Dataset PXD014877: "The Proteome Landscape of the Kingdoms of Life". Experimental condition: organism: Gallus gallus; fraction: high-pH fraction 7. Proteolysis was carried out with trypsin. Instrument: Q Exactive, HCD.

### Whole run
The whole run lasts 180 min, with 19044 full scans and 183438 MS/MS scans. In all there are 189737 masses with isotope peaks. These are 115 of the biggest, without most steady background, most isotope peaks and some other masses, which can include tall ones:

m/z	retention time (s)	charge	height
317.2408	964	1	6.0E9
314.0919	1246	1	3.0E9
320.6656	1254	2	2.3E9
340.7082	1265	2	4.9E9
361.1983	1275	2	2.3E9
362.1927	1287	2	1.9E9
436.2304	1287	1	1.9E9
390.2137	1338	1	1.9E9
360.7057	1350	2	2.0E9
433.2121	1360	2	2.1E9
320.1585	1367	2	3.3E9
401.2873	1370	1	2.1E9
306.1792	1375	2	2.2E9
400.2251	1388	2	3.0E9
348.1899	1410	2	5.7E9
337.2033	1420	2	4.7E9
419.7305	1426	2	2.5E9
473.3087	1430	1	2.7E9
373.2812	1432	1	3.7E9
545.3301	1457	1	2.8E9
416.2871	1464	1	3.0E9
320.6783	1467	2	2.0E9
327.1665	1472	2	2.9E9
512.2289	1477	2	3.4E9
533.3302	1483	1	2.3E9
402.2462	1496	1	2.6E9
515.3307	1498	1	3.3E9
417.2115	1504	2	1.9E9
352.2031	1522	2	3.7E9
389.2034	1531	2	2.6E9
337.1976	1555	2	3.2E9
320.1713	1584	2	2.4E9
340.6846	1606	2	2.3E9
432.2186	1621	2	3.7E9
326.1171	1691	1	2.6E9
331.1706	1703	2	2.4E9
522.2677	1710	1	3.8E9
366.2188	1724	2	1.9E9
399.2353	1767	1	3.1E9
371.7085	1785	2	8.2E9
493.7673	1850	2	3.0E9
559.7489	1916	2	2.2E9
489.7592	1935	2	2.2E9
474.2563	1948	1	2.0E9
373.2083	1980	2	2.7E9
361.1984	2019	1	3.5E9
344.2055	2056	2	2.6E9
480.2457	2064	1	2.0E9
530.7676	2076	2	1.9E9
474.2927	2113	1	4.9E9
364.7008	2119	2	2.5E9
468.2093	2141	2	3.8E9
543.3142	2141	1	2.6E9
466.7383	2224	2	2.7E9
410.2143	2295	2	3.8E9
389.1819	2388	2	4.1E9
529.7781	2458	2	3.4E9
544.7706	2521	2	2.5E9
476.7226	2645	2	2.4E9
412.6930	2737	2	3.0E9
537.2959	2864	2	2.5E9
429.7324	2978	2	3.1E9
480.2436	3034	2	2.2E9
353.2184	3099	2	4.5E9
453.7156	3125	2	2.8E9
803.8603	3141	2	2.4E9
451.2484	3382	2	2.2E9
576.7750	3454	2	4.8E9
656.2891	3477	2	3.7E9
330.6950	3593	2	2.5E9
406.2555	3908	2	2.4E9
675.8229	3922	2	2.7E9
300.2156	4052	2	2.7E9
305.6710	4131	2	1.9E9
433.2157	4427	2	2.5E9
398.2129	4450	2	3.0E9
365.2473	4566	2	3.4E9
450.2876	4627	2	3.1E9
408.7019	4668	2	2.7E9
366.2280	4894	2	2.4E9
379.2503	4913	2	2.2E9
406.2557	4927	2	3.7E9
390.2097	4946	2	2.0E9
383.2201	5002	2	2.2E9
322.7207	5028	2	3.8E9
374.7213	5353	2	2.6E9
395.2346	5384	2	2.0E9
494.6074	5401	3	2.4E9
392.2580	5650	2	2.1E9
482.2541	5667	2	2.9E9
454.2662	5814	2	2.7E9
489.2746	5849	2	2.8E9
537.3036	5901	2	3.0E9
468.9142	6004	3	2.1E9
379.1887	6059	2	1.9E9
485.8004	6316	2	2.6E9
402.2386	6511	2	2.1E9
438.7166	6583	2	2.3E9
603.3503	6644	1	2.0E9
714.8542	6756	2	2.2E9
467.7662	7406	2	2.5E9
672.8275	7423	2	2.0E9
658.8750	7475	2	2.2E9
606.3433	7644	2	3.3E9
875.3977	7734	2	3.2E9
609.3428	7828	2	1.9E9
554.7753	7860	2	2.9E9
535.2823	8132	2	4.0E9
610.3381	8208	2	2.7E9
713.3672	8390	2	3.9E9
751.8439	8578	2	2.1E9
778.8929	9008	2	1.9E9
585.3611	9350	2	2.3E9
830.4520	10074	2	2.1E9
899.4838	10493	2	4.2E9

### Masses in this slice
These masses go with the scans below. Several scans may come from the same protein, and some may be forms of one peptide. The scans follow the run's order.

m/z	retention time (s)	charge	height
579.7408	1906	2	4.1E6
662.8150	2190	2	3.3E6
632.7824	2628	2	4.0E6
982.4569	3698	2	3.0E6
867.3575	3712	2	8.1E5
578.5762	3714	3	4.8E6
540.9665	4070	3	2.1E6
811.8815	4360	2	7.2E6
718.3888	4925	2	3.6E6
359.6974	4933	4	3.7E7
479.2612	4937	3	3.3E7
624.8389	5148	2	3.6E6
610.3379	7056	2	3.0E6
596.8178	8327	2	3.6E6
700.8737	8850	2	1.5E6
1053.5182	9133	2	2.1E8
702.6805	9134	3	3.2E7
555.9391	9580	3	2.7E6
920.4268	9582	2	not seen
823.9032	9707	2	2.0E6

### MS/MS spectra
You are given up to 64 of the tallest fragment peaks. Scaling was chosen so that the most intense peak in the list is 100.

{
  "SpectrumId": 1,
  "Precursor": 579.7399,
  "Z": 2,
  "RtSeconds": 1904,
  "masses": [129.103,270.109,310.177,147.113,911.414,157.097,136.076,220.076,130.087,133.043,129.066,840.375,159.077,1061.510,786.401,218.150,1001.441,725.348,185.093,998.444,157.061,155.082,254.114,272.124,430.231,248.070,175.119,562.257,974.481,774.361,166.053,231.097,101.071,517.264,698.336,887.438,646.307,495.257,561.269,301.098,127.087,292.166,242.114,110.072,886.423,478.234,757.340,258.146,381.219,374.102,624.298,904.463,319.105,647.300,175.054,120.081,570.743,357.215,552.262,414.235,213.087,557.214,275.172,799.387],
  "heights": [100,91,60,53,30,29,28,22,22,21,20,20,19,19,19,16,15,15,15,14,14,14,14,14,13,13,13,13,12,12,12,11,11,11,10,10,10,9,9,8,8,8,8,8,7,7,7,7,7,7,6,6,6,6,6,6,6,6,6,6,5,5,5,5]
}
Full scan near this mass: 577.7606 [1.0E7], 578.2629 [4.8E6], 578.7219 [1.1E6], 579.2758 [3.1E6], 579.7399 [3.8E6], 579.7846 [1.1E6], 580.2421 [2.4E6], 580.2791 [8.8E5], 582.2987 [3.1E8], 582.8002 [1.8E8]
Peaks accounted for:
  147.113 y1 +K
  495.257 y4 +NSF
  624.298 y5 +E
  725.348 y6 +T
  840.375 y7 +D
  911.414 y8 +A
  998.444 y9 +S
  248.070 b2 +C[+57.0215]S
  319.105 b3 +A
  129.103 y1-H2O
  130.087 y1-NH3
  478.234 y4-NH3
  301.098 b3-H2O
  133.043 a1
  220.076 a2
  120.081 immonium F
Call: C[+57.0215]SADTENSFK [confident]
Source protein: Phosphodiesterase (PDE11A, A0A8V0ZWY1)

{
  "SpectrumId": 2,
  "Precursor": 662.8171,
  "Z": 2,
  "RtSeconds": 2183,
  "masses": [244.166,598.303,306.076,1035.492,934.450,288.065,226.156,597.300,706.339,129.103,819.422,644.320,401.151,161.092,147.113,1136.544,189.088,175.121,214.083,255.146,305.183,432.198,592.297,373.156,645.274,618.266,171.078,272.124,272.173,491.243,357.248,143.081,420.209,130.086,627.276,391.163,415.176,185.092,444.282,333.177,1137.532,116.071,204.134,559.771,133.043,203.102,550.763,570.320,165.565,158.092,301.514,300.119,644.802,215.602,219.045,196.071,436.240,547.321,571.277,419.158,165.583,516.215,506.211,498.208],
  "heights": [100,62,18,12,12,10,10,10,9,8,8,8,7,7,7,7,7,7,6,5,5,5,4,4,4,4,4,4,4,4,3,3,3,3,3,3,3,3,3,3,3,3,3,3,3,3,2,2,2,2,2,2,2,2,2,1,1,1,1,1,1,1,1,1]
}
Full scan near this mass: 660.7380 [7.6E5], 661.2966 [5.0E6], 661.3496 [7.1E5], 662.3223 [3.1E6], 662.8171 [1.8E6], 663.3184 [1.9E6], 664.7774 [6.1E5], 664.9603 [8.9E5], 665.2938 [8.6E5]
Peaks accounted for:
  147.113 y1 +K
  204.134 y2 +G
  305.183 y3 +T
  491.243 y5 +GE
  592.297 y6 +T
  706.339 y7 +N
  819.422 y8 +L
  934.450 y9 +D
  1035.492 y10 +T
  1136.544 y11 +T
  189.088 b2 +TS
  506.211 b5 +TTD
  129.103 y1-H2O
  130.086 y1-NH3
  559.771 y11-H2O++
  171.078 b2-H2O
  272.124 b3-H2O
  161.092 a2
Call: TSTTDLNTGETGK [confident]
Source protein: Rho GTPase-activating protein 21 (ARHGAP21, A0A8V0XPM5)

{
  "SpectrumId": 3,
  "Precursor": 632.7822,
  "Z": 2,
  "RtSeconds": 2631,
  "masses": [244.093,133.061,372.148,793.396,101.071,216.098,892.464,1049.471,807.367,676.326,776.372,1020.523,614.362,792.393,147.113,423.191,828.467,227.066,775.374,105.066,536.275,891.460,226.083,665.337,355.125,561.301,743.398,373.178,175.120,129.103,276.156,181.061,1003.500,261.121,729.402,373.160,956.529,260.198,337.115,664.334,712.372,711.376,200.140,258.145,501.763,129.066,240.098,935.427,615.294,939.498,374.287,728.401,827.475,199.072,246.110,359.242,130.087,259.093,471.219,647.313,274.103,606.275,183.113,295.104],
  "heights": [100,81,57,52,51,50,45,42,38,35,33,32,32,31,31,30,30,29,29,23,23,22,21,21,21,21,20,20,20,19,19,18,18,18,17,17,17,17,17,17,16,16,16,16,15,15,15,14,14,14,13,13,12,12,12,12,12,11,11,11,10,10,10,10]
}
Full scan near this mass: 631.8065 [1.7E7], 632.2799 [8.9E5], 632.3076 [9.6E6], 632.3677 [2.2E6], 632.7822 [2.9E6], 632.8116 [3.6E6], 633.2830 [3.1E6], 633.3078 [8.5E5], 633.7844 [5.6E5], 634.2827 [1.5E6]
Peaks accounted for:
  175.120 y1 +R
  359.242 y3 +IA
  561.301 y5 +SD
  676.326 y6 +N[+0.9840]
  807.367 y7 +M
  935.427 y8 +Q
  1049.471 y9 +N
  216.098 b2 +SQ
  199.072 b2-NH3
  101.071 immonium Q
Call: SQNQMN[+0.9840]SDIAR [confident]
Source protein: DNA replication licensing factor MCM3 (MCM3, Q5ZMN2)

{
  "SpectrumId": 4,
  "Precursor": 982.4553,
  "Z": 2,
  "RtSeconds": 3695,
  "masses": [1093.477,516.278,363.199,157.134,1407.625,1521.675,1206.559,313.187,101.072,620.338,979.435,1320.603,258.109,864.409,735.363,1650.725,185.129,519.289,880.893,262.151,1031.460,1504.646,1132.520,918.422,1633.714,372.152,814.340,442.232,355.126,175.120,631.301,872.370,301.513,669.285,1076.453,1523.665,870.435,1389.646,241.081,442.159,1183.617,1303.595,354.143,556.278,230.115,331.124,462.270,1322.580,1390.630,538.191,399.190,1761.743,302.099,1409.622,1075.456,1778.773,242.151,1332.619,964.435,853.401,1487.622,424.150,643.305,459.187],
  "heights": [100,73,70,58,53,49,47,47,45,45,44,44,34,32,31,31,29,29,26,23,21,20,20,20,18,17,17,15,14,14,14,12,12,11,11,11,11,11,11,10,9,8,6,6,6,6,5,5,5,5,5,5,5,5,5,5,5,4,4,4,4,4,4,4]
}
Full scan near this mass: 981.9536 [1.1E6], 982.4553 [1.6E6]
Peaks accounted for:
  175.120 y1 +R
  262.151 y2 +S
  363.199 y3 +T
  462.270 y4 +V
  519.289 y5 +G
  620.338 y6 +T
  735.363 y7 +D
  864.409 y8 +E
  979.435 y9 +D
  1093.477 y10 +N
  1206.559 y11 +L
  1320.603 y12 +N
  1407.625 y13 +S
  1521.675 y14 +N
  1650.725 y15 +E
  1778.773 y16 +Q
  185.129 b2 +AI
  313.187 b3 +Q
  442.232 b4 +E
  556.278 b5 +N
  643.305 b6 +S
  870.435 b8 +NL
  1075.456 y10-H2O
  1076.453 y10-NH3
  1504.646 y14-NH3
  1633.714 y15-NH3
  1761.743 y16-NH3
  880.893 y16-H2O++
  853.401 b8-NH3
  157.134 a2
  230.115 int(QE-CO)
  242.151 int(IQ)
  258.109 int(QE)
  331.124 int(ENS)
  354.143 int(QEN-H2O)
  372.152 int(QEN)
  459.187 int(QENS)
  101.072 immonium Q
Call: AIQENSNLNDEDTGVTSR at M+1 [confident]
Source protein: Rho GTPase-activating protein 21 (ARHGAP21, A0A8V0XPM5)

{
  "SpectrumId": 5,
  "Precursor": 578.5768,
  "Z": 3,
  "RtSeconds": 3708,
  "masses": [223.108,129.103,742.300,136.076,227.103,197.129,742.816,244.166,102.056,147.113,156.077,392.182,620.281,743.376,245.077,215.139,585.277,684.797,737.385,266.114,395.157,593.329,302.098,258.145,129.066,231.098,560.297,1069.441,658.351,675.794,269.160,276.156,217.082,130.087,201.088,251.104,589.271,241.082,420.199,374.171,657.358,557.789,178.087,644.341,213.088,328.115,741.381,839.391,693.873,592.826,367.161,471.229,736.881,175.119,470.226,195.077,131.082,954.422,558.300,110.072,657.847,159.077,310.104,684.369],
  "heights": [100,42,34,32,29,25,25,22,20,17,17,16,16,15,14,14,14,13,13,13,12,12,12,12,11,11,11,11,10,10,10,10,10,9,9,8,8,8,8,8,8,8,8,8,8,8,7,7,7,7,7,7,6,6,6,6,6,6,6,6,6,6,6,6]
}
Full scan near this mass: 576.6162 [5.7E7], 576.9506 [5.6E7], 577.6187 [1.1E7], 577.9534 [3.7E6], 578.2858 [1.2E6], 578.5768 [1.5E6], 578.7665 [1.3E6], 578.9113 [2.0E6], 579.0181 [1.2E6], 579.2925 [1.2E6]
Peaks accounted for:
  147.113 y1 +K
  276.156 y2 +E
  839.391 y6
  420.199 y6++
  954.422 y7 +D
  1069.441 y8 +D
  620.281 y10++ +GL
  684.797 y11++ +E
  251.104 b2 +SY
  129.103 y1-H2O
  130.087 y1-NH3
  258.145 y2-H2O
  675.794 y11-H2O++
  223.108 a2
  302.098 int(DEG)
  102.056 immonium E
  136.076 immonium Y
Call: SYDEGLDDYRDEEK [confident]
Source protein: Rho GTPase-activating protein 21 (ARHGAP21, A0A8V0XPM5)

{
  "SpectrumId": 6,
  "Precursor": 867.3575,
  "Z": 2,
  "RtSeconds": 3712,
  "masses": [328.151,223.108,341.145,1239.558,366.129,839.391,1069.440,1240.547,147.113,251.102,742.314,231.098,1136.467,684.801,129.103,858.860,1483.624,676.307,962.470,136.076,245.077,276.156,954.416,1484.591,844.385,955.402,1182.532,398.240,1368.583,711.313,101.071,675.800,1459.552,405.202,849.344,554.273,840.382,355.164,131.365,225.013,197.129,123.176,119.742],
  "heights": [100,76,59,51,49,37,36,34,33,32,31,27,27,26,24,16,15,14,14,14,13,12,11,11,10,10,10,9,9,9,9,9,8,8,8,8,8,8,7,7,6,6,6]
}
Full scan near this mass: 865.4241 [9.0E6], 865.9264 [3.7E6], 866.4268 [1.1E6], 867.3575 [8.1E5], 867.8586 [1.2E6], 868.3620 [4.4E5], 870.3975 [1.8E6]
The same neutral mass as scan 5, in a different charge state and at about the same time. Shared peaks include that scan's b2, y1, y2, y6, y7, y8 and y11++.
Peaks accounted for:
  147.113 y1 +K
  276.156 y2 +E
  405.202 y3 +E
  839.391 y6 +YRD
  954.416 y7 +D
  1069.440 y8 +D
  1182.532 y9 +L
  1239.558 y10 +G
  1368.583 y11 +E
  684.801 y11++
  1483.624 y12 +D
  742.314 y12++
  251.102 b2 +SY
  366.129 b3 +D
  129.103 y1-H2O
  675.800 y11-H2O++
  223.108 a2
  858.860 parent-NH3++
  245.077 int(DE)
  136.076 immonium Y
  676.307 y11-H2O++ isotope
Call: SYDEGLDDYRDEEK [confident]
Source protein: Rho GTPase-activating protein 21 (ARHGAP21, A0A8V0XPM5)

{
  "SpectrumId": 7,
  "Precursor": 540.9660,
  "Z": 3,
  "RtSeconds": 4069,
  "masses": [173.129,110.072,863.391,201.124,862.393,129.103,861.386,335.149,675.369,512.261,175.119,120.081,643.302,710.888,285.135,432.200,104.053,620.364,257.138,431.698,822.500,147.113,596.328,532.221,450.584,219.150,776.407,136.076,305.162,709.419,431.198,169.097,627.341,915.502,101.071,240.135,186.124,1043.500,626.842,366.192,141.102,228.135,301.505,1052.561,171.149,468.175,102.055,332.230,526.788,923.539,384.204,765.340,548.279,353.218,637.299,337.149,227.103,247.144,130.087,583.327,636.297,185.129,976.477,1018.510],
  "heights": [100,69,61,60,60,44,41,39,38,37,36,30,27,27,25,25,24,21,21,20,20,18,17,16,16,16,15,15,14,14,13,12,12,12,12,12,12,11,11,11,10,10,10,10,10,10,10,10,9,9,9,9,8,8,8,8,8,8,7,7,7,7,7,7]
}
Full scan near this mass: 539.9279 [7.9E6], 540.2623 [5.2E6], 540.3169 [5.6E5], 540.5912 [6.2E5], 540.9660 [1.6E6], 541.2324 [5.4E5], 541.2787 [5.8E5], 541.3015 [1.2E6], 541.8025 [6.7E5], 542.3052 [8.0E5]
Peaks accounted for:
  147.113 y1 +K
  332.230 y2 +K[+57.0215]
  915.502 y7
  1052.561 y8 +H
  526.788 y8++
  583.327 y9++ +I
  626.842 y10++ +S
  675.369 y11++ +P
  450.584 y11+++
  710.888 y12++ +A
  201.124 b2 +SL
  129.103 y1-H2O
  130.087 y1-NH3
  173.129 a2
  102.055 immonium E
  110.072 immonium H
  120.081 immonium F
  627.341 y10++ isotope
Call: SLAPSIHGHEFIK[+57.0215]K [fairly confident]
Source protein: DNA replication licensing factor MCM3 (MCM3, Q5ZMN2)

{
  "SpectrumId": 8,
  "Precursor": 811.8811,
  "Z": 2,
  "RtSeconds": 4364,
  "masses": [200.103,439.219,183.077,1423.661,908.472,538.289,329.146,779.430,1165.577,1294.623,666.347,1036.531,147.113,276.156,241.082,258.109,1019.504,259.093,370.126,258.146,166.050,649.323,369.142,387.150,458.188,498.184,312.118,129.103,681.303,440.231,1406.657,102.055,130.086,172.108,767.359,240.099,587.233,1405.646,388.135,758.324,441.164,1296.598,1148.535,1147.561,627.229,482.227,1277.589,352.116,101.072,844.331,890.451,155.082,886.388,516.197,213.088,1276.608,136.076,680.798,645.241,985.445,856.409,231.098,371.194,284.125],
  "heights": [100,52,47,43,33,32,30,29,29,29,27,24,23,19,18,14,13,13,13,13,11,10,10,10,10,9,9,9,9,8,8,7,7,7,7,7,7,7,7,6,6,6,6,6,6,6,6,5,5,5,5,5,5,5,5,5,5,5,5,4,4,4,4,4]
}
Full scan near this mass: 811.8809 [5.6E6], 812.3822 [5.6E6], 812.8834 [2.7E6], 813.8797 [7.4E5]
Peaks accounted for:
  147.113 y1 +K
  276.156 y2 +E
  439.219 y3 +Y
  538.289 y4 +V
  666.347 y5 +Q
  779.430 y6 +L
  908.472 y7 +E
  1036.531 y8 +Q
  1165.577 y9 +E
  1294.623 y10 +E
  1423.661 y11 +E
  200.103 b2 +AQ
  329.146 b3 +E
  458.188 b4 +E
  587.233 b5 +E
  844.331 b7 +QE
  129.103 y1-H2O
  130.086 y1-NH3
  258.146 y2-H2O
  649.323 y5-NH3
  1019.504 y8-NH3
  1147.561 y9-H2O
  1276.608 y10-H2O
  1277.589 y10-NH3
  1405.646 y11-H2O
  767.359 y12-H2O++
  183.077 b2-NH3
  312.118 b3-NH3
  441.164 b4-NH3
  172.108 a2
  231.098 int(EE-CO)
  240.099 int(QE-H2O)
  241.082 int(EE-H2O)
  258.109 int(QE)
  259.093 int(EE)
  369.142 int(QEE-H2O)
  370.126 int(EEE-H2O)
  371.194 int(QEL)
  387.150 int(QEE)
  388.135 int(EEE)
  516.197 int(QEEE)
  101.072 immonium Q
  102.055 immonium E
  136.076 immonium Y
  1406.657 y11-H2O isotope
Call: AQEEEQELQVYEK [confident]
Source protein: DNA replication licensing factor MCM3 (MCM3, Q5ZMN2)

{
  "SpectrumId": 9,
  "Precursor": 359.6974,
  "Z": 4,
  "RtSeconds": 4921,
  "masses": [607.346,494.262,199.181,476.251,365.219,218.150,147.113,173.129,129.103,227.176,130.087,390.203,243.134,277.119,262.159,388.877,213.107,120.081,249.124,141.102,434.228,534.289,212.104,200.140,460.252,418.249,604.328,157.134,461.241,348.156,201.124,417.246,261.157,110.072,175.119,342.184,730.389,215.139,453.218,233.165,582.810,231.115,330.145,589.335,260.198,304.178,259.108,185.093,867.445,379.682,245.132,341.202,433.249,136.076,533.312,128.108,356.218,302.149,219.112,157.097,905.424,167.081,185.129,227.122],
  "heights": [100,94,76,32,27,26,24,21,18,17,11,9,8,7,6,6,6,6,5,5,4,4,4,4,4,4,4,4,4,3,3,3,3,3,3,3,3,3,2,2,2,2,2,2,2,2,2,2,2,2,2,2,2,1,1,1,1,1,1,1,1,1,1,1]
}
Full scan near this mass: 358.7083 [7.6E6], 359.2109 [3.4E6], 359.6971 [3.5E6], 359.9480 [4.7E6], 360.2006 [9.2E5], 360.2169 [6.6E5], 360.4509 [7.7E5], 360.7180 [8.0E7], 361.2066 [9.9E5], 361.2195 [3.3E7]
Against scan 7, this peptide measures about 185.12 Da lighter. The peaks in common include that scan's b2 and y1. Shifted by that mass, divided by the ion's charge: that scan's y7 to 730.389 (y6 here), y8 to 867.445 (y7 here), y8++ to 434.228 (y7++ here), y10++ to 534.289 (y9++ here), y11++ to 582.810 (y10++ here).
Peaks accounted for:
  147.113 y1 +K
  260.198 y2 +I
  730.389 y6
  867.445 y7 +H
  434.228 y7++
  534.289 y9++ +SI
  582.810 y10++ +P
  388.877 y10+++
  201.124 b2 +SL
  129.103 y1-H2O
  130.087 y1-NH3
  173.129 a2
  110.072 immonium H
  120.081 immonium F
Call: SLAPSIHGHEFIK [fairly confident]
Source protein: DNA replication licensing factor MCM3 (MCM3, Q5ZMN2)

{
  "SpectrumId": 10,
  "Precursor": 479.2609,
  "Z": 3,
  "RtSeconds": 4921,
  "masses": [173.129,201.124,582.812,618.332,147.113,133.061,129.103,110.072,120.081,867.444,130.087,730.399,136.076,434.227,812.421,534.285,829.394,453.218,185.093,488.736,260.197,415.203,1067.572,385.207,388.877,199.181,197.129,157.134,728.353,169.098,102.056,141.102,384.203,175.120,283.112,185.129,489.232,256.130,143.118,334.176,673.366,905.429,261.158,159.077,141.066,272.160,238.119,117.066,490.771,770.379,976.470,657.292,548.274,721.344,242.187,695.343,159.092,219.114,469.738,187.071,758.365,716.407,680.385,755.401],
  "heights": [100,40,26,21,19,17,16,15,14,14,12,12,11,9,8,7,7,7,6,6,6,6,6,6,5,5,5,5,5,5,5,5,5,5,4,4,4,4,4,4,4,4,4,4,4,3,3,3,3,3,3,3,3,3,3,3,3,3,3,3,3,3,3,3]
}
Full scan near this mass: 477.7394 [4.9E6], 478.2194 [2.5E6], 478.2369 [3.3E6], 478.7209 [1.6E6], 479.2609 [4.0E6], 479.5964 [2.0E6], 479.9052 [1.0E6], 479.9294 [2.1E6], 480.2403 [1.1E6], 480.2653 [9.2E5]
Same neutral mass as scan 9, at another charge and at about the same time. The peaks in common include that scan's y1, y2, y6, y7, y7++, y9++, y10++ and y10+++.
Peaks accounted for:
  147.113 y1 +K
  260.197 y2 +I
  673.366 y5 +HEF
  730.399 y6 +G
  867.444 y7 +H
  434.227 y7++
  490.771 y8++ +I
  1067.572 y9 +S
  534.285 y9++
  582.812 y10++ +P
  388.877 y10+++
  618.332 y11++ +A
  201.124 b2 +SL
  272.160 b3 +A
  129.103 y1-H2O
  130.087 y1-NH3
  242.187 y2-H2O
  173.129 a2
  141.102 int(AP-CO)
  157.134 int(LA-CO)
  169.098 int(AP)
  185.093 int(PS)
  185.129 int(LA)
  238.119 int(APS-H2O)
  256.130 int(APS)
  261.158 int(FI)
  102.056 immonium E
  110.072 immonium H
  120.081 immonium F
Call: SLAPSIHGHEFIK [confident]
Source protein: DNA replication licensing factor MCM3 (MCM3, Q5ZMN2)

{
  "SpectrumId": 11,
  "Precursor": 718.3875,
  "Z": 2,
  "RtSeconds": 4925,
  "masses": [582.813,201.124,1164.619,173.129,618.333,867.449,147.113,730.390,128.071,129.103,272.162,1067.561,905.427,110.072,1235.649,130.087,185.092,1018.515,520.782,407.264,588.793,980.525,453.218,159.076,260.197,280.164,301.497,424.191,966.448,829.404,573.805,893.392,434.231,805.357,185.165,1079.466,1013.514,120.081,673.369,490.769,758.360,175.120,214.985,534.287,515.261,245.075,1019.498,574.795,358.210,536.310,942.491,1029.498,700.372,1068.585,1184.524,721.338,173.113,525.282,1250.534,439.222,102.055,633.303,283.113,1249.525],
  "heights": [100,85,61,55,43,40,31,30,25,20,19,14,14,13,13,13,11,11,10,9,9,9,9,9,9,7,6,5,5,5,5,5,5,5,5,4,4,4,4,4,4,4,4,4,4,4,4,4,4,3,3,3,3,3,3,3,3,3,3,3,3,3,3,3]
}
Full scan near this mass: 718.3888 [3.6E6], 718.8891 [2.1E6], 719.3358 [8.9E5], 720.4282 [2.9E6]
Same neutral mass as scan 9, at another charge and at about the same time. Recurring here: scan 9's b2, y1, y2, y6, y7, y7++, y9++ and y10++.
Peaks accounted for:
  147.113 y1 +K
  260.197 y2 +I
  407.264 y3 +F
  536.310 y4 +E
  673.369 y5 +H
  730.390 y6 +G
  867.449 y7 +H
  434.231 y7++
  980.525 y8 +I
  490.769 y8++
  1067.561 y9 +S
  534.287 y9++
  1164.619 y10 +P
  582.813 y10++
  1235.649 y11 +A
  618.333 y11++
  201.124 b2 +SL
  272.162 b3 +A
  515.261 b10++
  588.793 b11++ +F
  129.103 y1-H2O
  130.087 y1-NH3
  525.282 y9-H2O++
  573.805 y10-H2O++
  173.129 a2
  185.092 int(PS)
  102.055 immonium E
  110.072 immonium H
  120.081 immonium F
Call: SLAPSIHGHEFIK [confident]
Source protein: DNA replication licensing factor MCM3 (MCM3, Q5ZMN2)

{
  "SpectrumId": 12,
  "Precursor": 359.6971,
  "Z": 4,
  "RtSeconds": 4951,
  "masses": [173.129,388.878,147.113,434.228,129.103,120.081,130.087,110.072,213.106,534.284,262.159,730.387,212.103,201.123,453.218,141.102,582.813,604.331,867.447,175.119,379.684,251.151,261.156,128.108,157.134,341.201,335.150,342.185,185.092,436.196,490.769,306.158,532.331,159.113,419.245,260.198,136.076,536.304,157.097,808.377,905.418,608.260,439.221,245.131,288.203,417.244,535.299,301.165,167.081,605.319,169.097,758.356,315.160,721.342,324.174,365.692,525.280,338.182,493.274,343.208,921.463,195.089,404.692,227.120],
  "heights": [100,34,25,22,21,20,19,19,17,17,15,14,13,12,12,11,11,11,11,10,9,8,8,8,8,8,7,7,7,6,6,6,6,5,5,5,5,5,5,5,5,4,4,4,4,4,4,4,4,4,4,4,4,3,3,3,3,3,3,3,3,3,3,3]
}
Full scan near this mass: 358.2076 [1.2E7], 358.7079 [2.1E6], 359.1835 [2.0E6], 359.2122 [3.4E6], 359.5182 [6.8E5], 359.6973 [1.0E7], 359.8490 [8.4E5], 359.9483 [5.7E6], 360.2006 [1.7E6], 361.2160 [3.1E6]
The same neutral mass as scan 11, at another charge and at about the same time. The peaks in common include scan 11's y2, y4, y6, y7, y7++, y8++, y9++ and y10++.
Peaks accounted for:
  147.113 y1 +K
  260.198 y2 +I
  536.304 y4 +EF
  730.387 y6 +GH
  365.692 y6++
  867.447 y7 +H
  434.228 y7++
  490.769 y8++ +I
  534.284 y9++ +S
  582.813 y10++ +P
  388.878 y10+++
  201.123 b2 +SL
  129.103 y1-H2O
  130.087 y1-NH3
  525.280 y9-H2O++
  173.129 a2
  141.102 int(AP-CO)
  157.097 int(PS-CO)
  167.081 int(PS-H2O)
  169.097 int(AP)
  185.092 int(PS)
  195.089 int(HG)
  251.151 int(IH)
  338.182 int(SIH)
  110.072 immonium H
  120.081 immonium F
Call: SLAPSIHGHEFIK [confident]
Source protein: DNA replication licensing factor MCM3 (MCM3, Q5ZMN2)

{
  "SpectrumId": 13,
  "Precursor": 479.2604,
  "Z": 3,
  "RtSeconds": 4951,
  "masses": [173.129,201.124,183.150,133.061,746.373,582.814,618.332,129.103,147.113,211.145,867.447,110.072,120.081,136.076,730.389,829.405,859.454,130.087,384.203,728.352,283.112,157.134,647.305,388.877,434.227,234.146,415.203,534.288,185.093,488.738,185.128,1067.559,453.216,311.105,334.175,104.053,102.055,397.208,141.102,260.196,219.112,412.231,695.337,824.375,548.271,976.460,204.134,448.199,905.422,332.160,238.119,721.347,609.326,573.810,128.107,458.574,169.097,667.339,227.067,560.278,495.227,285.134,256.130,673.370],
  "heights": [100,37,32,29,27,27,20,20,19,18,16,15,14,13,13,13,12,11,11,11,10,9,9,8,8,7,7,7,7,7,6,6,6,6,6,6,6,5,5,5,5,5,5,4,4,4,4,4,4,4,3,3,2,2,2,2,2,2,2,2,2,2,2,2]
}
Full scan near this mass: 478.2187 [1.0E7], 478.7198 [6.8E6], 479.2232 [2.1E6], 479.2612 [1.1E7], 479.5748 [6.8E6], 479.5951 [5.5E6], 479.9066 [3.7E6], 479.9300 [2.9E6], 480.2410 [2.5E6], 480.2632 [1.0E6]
The same neutral mass as scan 12, in a different charge state and at about the same time. Shared peaks include that scan's y1, y2, y6, y7, y7++, y9++, y10++ and y10+++.
Peaks accounted for:
  147.113 y1 +K
  260.196 y2 +I
  204.134 y3++ +F
  673.370 y5 +HE
  730.389 y6 +G
  867.447 y7 +H
  434.227 y7++
  1067.559 y9 +SI
  534.288 y9++
  582.814 y10++ +P
  388.877 y10+++
  618.332 y11++ +A
  201.124 b2 +SL
  129.103 y1-H2O
  130.087 y1-NH3
  573.810 y10-H2O++
  609.326 y11-H2O++
  173.129 a2
  141.102 int(AP-CO)
  157.134 int(LA-CO)
  169.097 int(AP)
  185.093 int(PS)
  185.128 int(LA)
  238.119 int(APS-H2O)
  256.130 int(APS)
  102.055 immonium E
  110.072 immonium H
  120.081 immonium F
Call: SLAPSIHGHEFIK [confident]
Source protein: DNA replication licensing factor MCM3 (MCM3, Q5ZMN2)
Probable second peptide in the scan: M[+15.9949]YIALTGMQHAGK (3+), giving b2 311.105, y4 412.231, b4 495.227, y7 728.352, y8 829.405

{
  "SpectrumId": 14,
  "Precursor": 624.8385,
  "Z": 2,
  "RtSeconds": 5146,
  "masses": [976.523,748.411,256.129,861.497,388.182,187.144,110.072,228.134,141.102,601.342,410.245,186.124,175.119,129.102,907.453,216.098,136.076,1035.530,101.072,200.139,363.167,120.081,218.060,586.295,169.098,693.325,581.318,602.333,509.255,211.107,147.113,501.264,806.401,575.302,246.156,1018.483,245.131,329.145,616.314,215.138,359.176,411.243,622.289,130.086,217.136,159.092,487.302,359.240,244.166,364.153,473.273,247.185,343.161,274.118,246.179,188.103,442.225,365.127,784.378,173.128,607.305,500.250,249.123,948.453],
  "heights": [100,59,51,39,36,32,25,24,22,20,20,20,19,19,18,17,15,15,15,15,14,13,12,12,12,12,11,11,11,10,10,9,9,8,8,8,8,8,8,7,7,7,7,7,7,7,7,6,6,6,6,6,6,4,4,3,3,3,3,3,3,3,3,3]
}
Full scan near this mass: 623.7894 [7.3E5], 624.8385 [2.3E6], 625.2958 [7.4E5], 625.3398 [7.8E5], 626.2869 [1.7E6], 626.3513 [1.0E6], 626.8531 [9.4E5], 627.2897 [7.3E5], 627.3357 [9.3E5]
Peaks accounted for:
  175.119 y1 +R
  246.156 y2 +A
  359.240 y3 +L
  487.302 y4 +Q
  601.342 y5 +N
  748.411 y6 +F
  861.497 y7 +I
  976.523 y8 +D
  581.318 y9++ +K[+57.0215]
  388.182 b3 +SK[+57.0215]D
  501.264 b4 +I
  256.129 b2-NH3
  473.273 a4
  101.072 immonium Q
  120.081 immonium F
Call: SK[+57.0215]DIFNQLAR [leaning]; else [+57.0215]-SKDIFNQLAR [doubtful]
The fragments leave the site open.
Source protein: DNA replication licensing factor MCM3 (MCM3, Q5ZMN2), if the peptide is right

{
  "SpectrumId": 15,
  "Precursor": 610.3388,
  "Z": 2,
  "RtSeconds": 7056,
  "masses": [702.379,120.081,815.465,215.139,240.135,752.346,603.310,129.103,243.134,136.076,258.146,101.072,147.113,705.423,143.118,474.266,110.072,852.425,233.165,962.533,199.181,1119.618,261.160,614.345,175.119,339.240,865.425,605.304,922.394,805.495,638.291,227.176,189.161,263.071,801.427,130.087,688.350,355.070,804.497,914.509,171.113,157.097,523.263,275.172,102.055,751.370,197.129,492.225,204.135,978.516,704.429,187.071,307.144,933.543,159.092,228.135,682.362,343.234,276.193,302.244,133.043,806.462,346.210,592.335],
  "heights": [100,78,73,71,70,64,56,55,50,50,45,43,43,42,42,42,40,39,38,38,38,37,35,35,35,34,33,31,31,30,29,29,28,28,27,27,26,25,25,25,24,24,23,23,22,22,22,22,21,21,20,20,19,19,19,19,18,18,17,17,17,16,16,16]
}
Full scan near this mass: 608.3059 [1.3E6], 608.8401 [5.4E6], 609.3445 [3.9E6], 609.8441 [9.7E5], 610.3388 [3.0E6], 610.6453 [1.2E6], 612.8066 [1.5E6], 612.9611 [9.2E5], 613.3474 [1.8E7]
Peaks accounted for:
  147.113 y1 +K
  204.135 y2 +G
  275.172 y3 +A
  346.210 y4 +A
  474.266 y6 +GA
  603.310 y7 +E
  702.379 y8 +V
  815.465 y9 +L
  962.533 y10 +F
  258.146 b3 +GSL
  129.103 y1-H2O
  130.087 y1-NH3
  240.135 b3-H2O
  102.055 immonium E
  120.081 immonium F
Call: GSLFLVEGAAAGK [confident]
Source protein: Phosphodiesterase (PDE11A, A0A8V0ZWY1)

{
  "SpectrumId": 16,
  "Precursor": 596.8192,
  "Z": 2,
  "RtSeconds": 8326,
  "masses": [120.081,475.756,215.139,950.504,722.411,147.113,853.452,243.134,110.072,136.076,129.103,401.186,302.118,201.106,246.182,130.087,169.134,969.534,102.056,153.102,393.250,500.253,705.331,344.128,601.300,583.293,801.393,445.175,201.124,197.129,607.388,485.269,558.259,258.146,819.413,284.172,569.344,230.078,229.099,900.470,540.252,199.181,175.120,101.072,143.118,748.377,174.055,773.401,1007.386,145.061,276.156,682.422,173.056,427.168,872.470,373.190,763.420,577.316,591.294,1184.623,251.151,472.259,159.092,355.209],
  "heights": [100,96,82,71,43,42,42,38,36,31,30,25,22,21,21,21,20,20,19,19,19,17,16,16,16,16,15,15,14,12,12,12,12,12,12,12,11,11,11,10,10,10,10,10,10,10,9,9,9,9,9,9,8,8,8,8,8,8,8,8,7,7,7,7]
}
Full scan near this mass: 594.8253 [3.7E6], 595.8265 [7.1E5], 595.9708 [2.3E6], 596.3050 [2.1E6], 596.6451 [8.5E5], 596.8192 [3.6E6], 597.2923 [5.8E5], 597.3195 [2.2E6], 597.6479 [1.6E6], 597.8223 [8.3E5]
Peaks accounted for:
  147.113 y1 +K
  246.182 y2 +V
  393.250 y3 +F
  607.388 y5 +TI
  722.411 y6 +D
  853.452 y7 +M
  950.504 y8 +P
  475.756 y8++
  243.134 b2 +LE
  129.103 y1-H2O
  130.087 y1-NH3
  215.139 a2
  201.106 int(PM-CO)
  229.099 int(PM)
  344.128 int(PMD)
  445.175 int(PMDT)
  558.259 int(PMDTI)
  705.331 int(PMDTIF)
  102.056 immonium E
  120.081 immonium F
Call: LEPMDTIFVK [confident]
Source protein: Rho GTPase-activating protein 21 (ARHGAP21, A0A8V0XPM5) (or a close relative)

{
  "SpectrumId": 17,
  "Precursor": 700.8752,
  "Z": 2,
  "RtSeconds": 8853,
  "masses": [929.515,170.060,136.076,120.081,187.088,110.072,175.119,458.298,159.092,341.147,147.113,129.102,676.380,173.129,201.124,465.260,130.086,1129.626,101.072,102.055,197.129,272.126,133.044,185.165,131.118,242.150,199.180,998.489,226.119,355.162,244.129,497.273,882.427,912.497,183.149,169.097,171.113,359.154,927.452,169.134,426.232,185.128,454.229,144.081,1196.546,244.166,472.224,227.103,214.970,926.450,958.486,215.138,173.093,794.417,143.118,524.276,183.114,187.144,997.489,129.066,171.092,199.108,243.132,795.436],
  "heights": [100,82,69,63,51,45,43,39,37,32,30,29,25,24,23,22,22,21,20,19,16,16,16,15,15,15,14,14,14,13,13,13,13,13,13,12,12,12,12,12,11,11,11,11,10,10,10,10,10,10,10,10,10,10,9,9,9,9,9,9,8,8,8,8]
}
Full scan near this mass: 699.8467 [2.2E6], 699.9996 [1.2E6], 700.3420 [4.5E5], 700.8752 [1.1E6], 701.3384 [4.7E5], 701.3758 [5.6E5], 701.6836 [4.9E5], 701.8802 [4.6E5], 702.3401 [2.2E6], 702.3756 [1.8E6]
Peaks accounted for:
  147.113 y1 +K
  458.298 y4 +PLT
  929.515 y8
  465.260 y8++
  1129.626 y10 +SL
  272.126 b3 +DGV
  359.154 b4 +S
  129.102 y1-H2O
  130.086 y1-NH3
  912.497 y8-NH3
  341.147 b4-H2O
  454.229 b5-H2O
  244.129 a3
  472.224 int(LPTC[+57.0215])
  133.044 immonium C(cam)
Call: DGVSLPTC[+57.0215]LPLTK [leaning]
Source protein: cAMP responsive element binding protein 3 like 4 (CREB3L4, A0A8V0YCD3), if the peptide is right

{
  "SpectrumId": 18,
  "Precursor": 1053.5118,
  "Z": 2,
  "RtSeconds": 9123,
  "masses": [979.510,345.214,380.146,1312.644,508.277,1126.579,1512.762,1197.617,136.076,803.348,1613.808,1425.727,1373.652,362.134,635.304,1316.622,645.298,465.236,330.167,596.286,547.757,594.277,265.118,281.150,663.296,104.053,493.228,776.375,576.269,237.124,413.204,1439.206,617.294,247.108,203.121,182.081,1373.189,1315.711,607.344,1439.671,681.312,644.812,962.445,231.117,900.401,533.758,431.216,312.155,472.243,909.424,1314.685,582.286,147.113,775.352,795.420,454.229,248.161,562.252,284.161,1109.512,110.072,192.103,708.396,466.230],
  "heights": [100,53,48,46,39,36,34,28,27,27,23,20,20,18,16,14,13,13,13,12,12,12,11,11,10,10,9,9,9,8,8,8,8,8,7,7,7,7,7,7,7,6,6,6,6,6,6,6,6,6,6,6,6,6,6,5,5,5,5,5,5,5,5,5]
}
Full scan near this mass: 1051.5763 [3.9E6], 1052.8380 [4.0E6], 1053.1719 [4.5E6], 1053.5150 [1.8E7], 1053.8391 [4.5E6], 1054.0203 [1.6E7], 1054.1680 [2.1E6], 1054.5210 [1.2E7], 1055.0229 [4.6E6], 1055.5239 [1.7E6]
Peaks accounted for:
  147.113 y1 +K
  248.161 y2 +T
  345.214 y3 +P
  508.277 y4 +Y
  607.344 y5 +V
  708.396 y6 +T
  795.420 y7 +S
  979.510 y9 +PS
  1126.579 y10 +F
  1197.617 y11 +A
  1312.644 y12 +D
  1425.727 y13 +L
  1512.762 y14 +S
  1613.808 y15 +T
  265.118 b2 +YT
  380.146 b3 +D
  493.228 b4 +L
  594.277 b5 +T
  681.312 b6 +S
  909.424 b8 +LD
  247.108 b2-H2O
  362.134 b3-H2O
  576.269 b5-H2O
  663.296 b6-H2O
  962.445 b9-H2O
  1109.512 b10-H2O
  237.124 a2
  465.236 a4
  312.155 int(TDL-H2O)
  330.167 int(TDL)
  431.216 int(TDLT)
  472.243 int(PSSTV)
  635.304 int(PSSTVY)
  136.076 immonium Y
Call: YTDLTSLDAFPSSTVYPTK [fairly confident]
Source protein: DNA replication licensing factor MCM3 (MCM3, Q5ZMN2)

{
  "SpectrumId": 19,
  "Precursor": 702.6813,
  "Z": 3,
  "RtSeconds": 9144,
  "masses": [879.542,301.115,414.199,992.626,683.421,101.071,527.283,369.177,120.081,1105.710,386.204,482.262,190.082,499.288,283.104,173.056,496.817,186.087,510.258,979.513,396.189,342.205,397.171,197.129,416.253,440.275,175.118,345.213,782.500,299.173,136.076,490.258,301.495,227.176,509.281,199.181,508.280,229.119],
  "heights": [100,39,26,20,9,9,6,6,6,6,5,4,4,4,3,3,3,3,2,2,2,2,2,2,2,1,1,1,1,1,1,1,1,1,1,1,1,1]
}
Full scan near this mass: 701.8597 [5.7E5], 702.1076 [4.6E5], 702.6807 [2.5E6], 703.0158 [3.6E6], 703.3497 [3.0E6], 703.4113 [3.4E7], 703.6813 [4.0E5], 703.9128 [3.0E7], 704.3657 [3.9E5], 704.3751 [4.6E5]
Same neutral mass as scan 18, at another charge and at about the same time. Shared peaks include that scan's y3, y4 and y9.
Peaks accounted for:
  345.213 y3 +PTK
  508.280 y4 +Y
  979.513 y9
  490.258 y9++
  120.081 immonium F
  136.076 immonium Y
Call: YTDLTSLDAFPSSTVYPTK [tentative]
Source protein: DNA replication licensing factor MCM3 (MCM3, Q5ZMN2), if the peptide is right

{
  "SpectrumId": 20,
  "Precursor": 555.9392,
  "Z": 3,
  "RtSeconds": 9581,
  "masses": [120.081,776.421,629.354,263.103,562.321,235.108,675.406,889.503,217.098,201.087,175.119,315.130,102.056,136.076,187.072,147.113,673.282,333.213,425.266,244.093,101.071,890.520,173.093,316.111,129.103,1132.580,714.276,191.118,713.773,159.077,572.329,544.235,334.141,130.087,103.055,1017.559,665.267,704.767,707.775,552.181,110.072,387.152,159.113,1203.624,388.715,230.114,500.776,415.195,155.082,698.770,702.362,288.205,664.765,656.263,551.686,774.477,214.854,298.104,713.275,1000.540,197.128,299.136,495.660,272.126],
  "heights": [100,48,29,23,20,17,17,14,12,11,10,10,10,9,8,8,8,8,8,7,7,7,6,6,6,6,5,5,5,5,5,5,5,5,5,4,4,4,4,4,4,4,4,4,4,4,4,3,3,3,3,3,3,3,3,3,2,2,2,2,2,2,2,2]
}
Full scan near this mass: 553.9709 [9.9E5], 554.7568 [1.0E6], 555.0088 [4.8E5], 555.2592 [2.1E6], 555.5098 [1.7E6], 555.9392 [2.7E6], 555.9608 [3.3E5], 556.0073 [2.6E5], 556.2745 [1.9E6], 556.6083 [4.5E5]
Peaks accounted for:
  175.119 y1 +R
  288.205 y2 +I
  425.266 y3 +H
  572.329 y4 +F
  629.354 y5 +G
  776.421 y6 +F
  388.715 y6++
  889.503 y7 +I
  1017.559 y8 +Q
  1132.580 y9 +D
  1203.624 y10 +A
  702.362 y12++ +AE
  263.103 b2 +FD
  334.141 b3 +A
  1000.540 y8-NH3
  500.776 y8-NH3++
  235.108 a2
  159.077 int(DA-CO)
  173.093 int(AE-CO)
  187.072 int(DA)
  201.087 int(AE)
  244.093 int(DQ)
  272.126 int(AEA)
  315.130 int(ADQ)
  387.152 int(DAEA)
  101.071 immonium Q
  102.056 immonium E
  110.072 immonium H
  120.081 immonium F
Call: FDAEADQIFGFHIR [confident]
Source protein: Phosphodiesterase (PDE11A, A0A8V0ZWY1)

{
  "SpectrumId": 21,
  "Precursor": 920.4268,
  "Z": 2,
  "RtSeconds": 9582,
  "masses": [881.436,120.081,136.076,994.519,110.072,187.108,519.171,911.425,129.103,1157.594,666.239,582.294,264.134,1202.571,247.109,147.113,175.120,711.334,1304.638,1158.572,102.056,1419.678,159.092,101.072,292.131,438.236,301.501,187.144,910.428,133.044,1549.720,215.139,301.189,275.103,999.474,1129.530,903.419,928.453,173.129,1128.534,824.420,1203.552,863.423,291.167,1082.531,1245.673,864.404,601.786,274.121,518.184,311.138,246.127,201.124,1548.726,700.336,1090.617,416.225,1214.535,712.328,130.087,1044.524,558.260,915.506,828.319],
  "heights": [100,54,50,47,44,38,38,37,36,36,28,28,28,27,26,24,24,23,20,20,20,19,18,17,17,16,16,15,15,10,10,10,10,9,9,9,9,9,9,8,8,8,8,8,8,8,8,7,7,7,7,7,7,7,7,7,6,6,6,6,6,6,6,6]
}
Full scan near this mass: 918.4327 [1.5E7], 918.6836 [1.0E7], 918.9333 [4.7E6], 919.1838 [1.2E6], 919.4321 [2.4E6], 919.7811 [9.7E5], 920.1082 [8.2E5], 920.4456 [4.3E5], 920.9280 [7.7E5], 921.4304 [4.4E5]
Peaks accounted for:
  147.113 y1 +K
  291.167 y3 +GS
  438.236 y4 +F
  582.294 y6 +GS
  711.334 y7 +E
  824.420 y8 +L
  881.436 y9 +G
  994.519 y10 +I
  1157.594 y11 +Y
  1304.638 y12 +F
  1419.678 y13 +D
  1548.726 y14 +E
  292.131 b2 +QY
  1129.530 b9
  129.103 y1-H2O
  130.087 y1-NH3
  863.423 y9-H2O
  864.404 y9-NH3
  274.121 b2-H2O
  275.103 b2-NH3
  518.184 b4-H2O
  519.171 b4-NH3
  666.239 b5-NH3
  828.319 b6-H2O
  101.072 a1
  264.134 a2
  911.425 parent-H2O++
  311.138 int(FY)
  102.056 immonium E
  120.081 immonium F
  136.076 immonium Y
  1549.720 y14 isotope
Call: QYEDFYIGLEGSFGSK [confident]
Source protein: DNA replication licensing factor MCM3 (MCM3, Q5ZMN2)

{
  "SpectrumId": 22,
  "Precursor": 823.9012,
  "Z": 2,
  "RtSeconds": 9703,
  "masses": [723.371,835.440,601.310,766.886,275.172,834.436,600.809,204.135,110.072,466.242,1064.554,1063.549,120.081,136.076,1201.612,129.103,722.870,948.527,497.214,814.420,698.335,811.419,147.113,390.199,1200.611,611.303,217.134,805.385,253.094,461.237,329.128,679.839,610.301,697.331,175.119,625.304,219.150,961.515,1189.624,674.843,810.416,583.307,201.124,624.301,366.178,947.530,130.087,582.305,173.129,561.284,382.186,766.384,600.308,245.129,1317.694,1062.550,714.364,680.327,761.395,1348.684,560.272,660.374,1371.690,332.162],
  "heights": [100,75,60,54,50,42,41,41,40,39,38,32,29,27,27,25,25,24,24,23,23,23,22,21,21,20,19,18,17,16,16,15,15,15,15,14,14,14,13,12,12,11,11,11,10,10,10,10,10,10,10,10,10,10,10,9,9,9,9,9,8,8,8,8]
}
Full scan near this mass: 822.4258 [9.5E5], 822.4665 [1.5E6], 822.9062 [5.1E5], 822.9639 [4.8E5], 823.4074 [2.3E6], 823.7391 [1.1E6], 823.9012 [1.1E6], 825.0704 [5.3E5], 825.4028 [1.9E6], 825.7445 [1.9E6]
Peaks accounted for:
  175.119 y1 +R
  761.395 y6
  961.515 y8 +SI
  1189.624 y10 +DL
  1317.694 y11 +Q
  329.128 b3 +C[+57.0215]PA
  1371.690 y12-NH3
Call: C[+57.0215]PAQDLSISEWLAR at M+1 [tentative]
Source protein: Rho GTPase-activating protein 21 (ARHGAP21, A0A8V0XPM5), if the peptide is right

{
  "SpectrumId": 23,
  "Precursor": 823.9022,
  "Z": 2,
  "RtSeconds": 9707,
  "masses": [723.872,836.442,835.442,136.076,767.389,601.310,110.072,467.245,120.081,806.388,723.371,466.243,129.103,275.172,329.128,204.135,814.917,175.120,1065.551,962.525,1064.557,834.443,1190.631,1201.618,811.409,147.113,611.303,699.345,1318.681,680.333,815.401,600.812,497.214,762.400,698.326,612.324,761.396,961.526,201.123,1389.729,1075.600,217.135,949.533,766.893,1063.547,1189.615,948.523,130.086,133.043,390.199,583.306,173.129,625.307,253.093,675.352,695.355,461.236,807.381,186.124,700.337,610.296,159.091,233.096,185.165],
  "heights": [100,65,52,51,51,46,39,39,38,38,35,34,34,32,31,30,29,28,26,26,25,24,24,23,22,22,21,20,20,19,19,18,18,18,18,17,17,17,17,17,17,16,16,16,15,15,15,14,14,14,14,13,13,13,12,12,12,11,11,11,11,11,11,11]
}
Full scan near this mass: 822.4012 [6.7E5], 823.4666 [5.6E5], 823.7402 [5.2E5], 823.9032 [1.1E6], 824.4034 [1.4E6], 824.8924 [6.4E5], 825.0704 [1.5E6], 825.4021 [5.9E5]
Peaks accounted for:
  175.120 y1 +R
  761.396 y6
  961.526 y8 +SI
  1189.615 y10 +DL
  329.128 b3 +C[+57.0215]PA
  133.043 a1
  159.091 immonium W
  762.400 y6 isotope
  962.525 y8 isotope
Call: C[+57.0215]PAQDLSISEWLAR at M+1 [doubtful]; else C[+57.0215]PAQ[+0.9840]DLSISEWLAR [doubtful]
Either deamidation, or the instrument picked a heavier isotope.
Source protein: Rho GTPase-activating protein 21 (ARHGAP21, A0A8V0XPM5), if the peptide is right

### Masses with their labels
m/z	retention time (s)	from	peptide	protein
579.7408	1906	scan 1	C[+57.0215]SADTENSFK	PDE11A
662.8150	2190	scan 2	TSTTDLNTGETGK	ARHGAP21
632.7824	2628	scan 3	SQNQMN[+0.9840]SDIAR	MCM3
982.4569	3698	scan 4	AIQENSNLNDEDTGVTSR at M+1	ARHGAP21
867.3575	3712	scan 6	SYDEGLDDYRDEEK	ARHGAP21
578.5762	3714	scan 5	SYDEGLDDYRDEEK	ARHGAP21
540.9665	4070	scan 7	SLAPSIHGHEFIK[+57.0215]K	MCM3
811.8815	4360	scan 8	AQEEEQELQVYEK	MCM3
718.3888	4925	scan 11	SLAPSIHGHEFIK	MCM3
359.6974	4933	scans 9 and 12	SLAPSIHGHEFIK	MCM3
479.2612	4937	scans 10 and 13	SLAPSIHGHEFIK	MCM3
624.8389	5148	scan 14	SK[+57.0215]DIFNQLAR (uncertain)	MCM3, if the peptide is right
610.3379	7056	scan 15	GSLFLVEGAAAGK	PDE11A
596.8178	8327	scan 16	LEPMDTIFVK	ARHGAP21 (or a close relative)
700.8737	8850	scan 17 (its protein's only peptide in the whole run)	DGVSLPTC[+57.0215]LPLTK (uncertain)	CREB3L4, if the peptide is right (rests on one peptide)
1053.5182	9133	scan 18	YTDLTSLDAFPSSTVYPTK	MCM3
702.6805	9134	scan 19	YTDLTSLDAFPSSTVYPTK (uncertain)	MCM3, if the peptide is right
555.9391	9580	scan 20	FDAEADQIFGFHIR	PDE11A
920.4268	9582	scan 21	QYEDFYIGLEGSFGSK	MCM3
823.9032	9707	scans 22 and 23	C[+57.0215]PAQDLSISEWLAR at M+1 (uncertain)	ARHGAP21, if the peptide is right

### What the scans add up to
- Scans 1, 15 and 20: 3 peptides of Phosphodiesterase (PDE11A, A0A8V0ZWY1). These scans cover residues 188-200, 399-408 and 448-461 of its 886 residues.
- Scans 2, 4, 5, 6 and 16: 4 peptides of Rho GTPase-activating protein 21 (ARHGAP21, A0A8V0XPM5). These scans cover residues 102-111, 904-917, 1057-1074 and 1897-1909 of its 1998 residues. 1 of the peptides could also come from a close relative. Scans 22 and 23 may belong here too.
- Scans 3, 7, 8, 9, 10, 11, 12, 13, 18 and 21: 6 peptides of DNA replication licensing factor MCM3 (MCM3, Q5ZMN2). These scans cover residues 95-110, 160-178, 303-316, 536-548 and 600-610 of its 812 residues. Scans 14 and 19 may belong here too.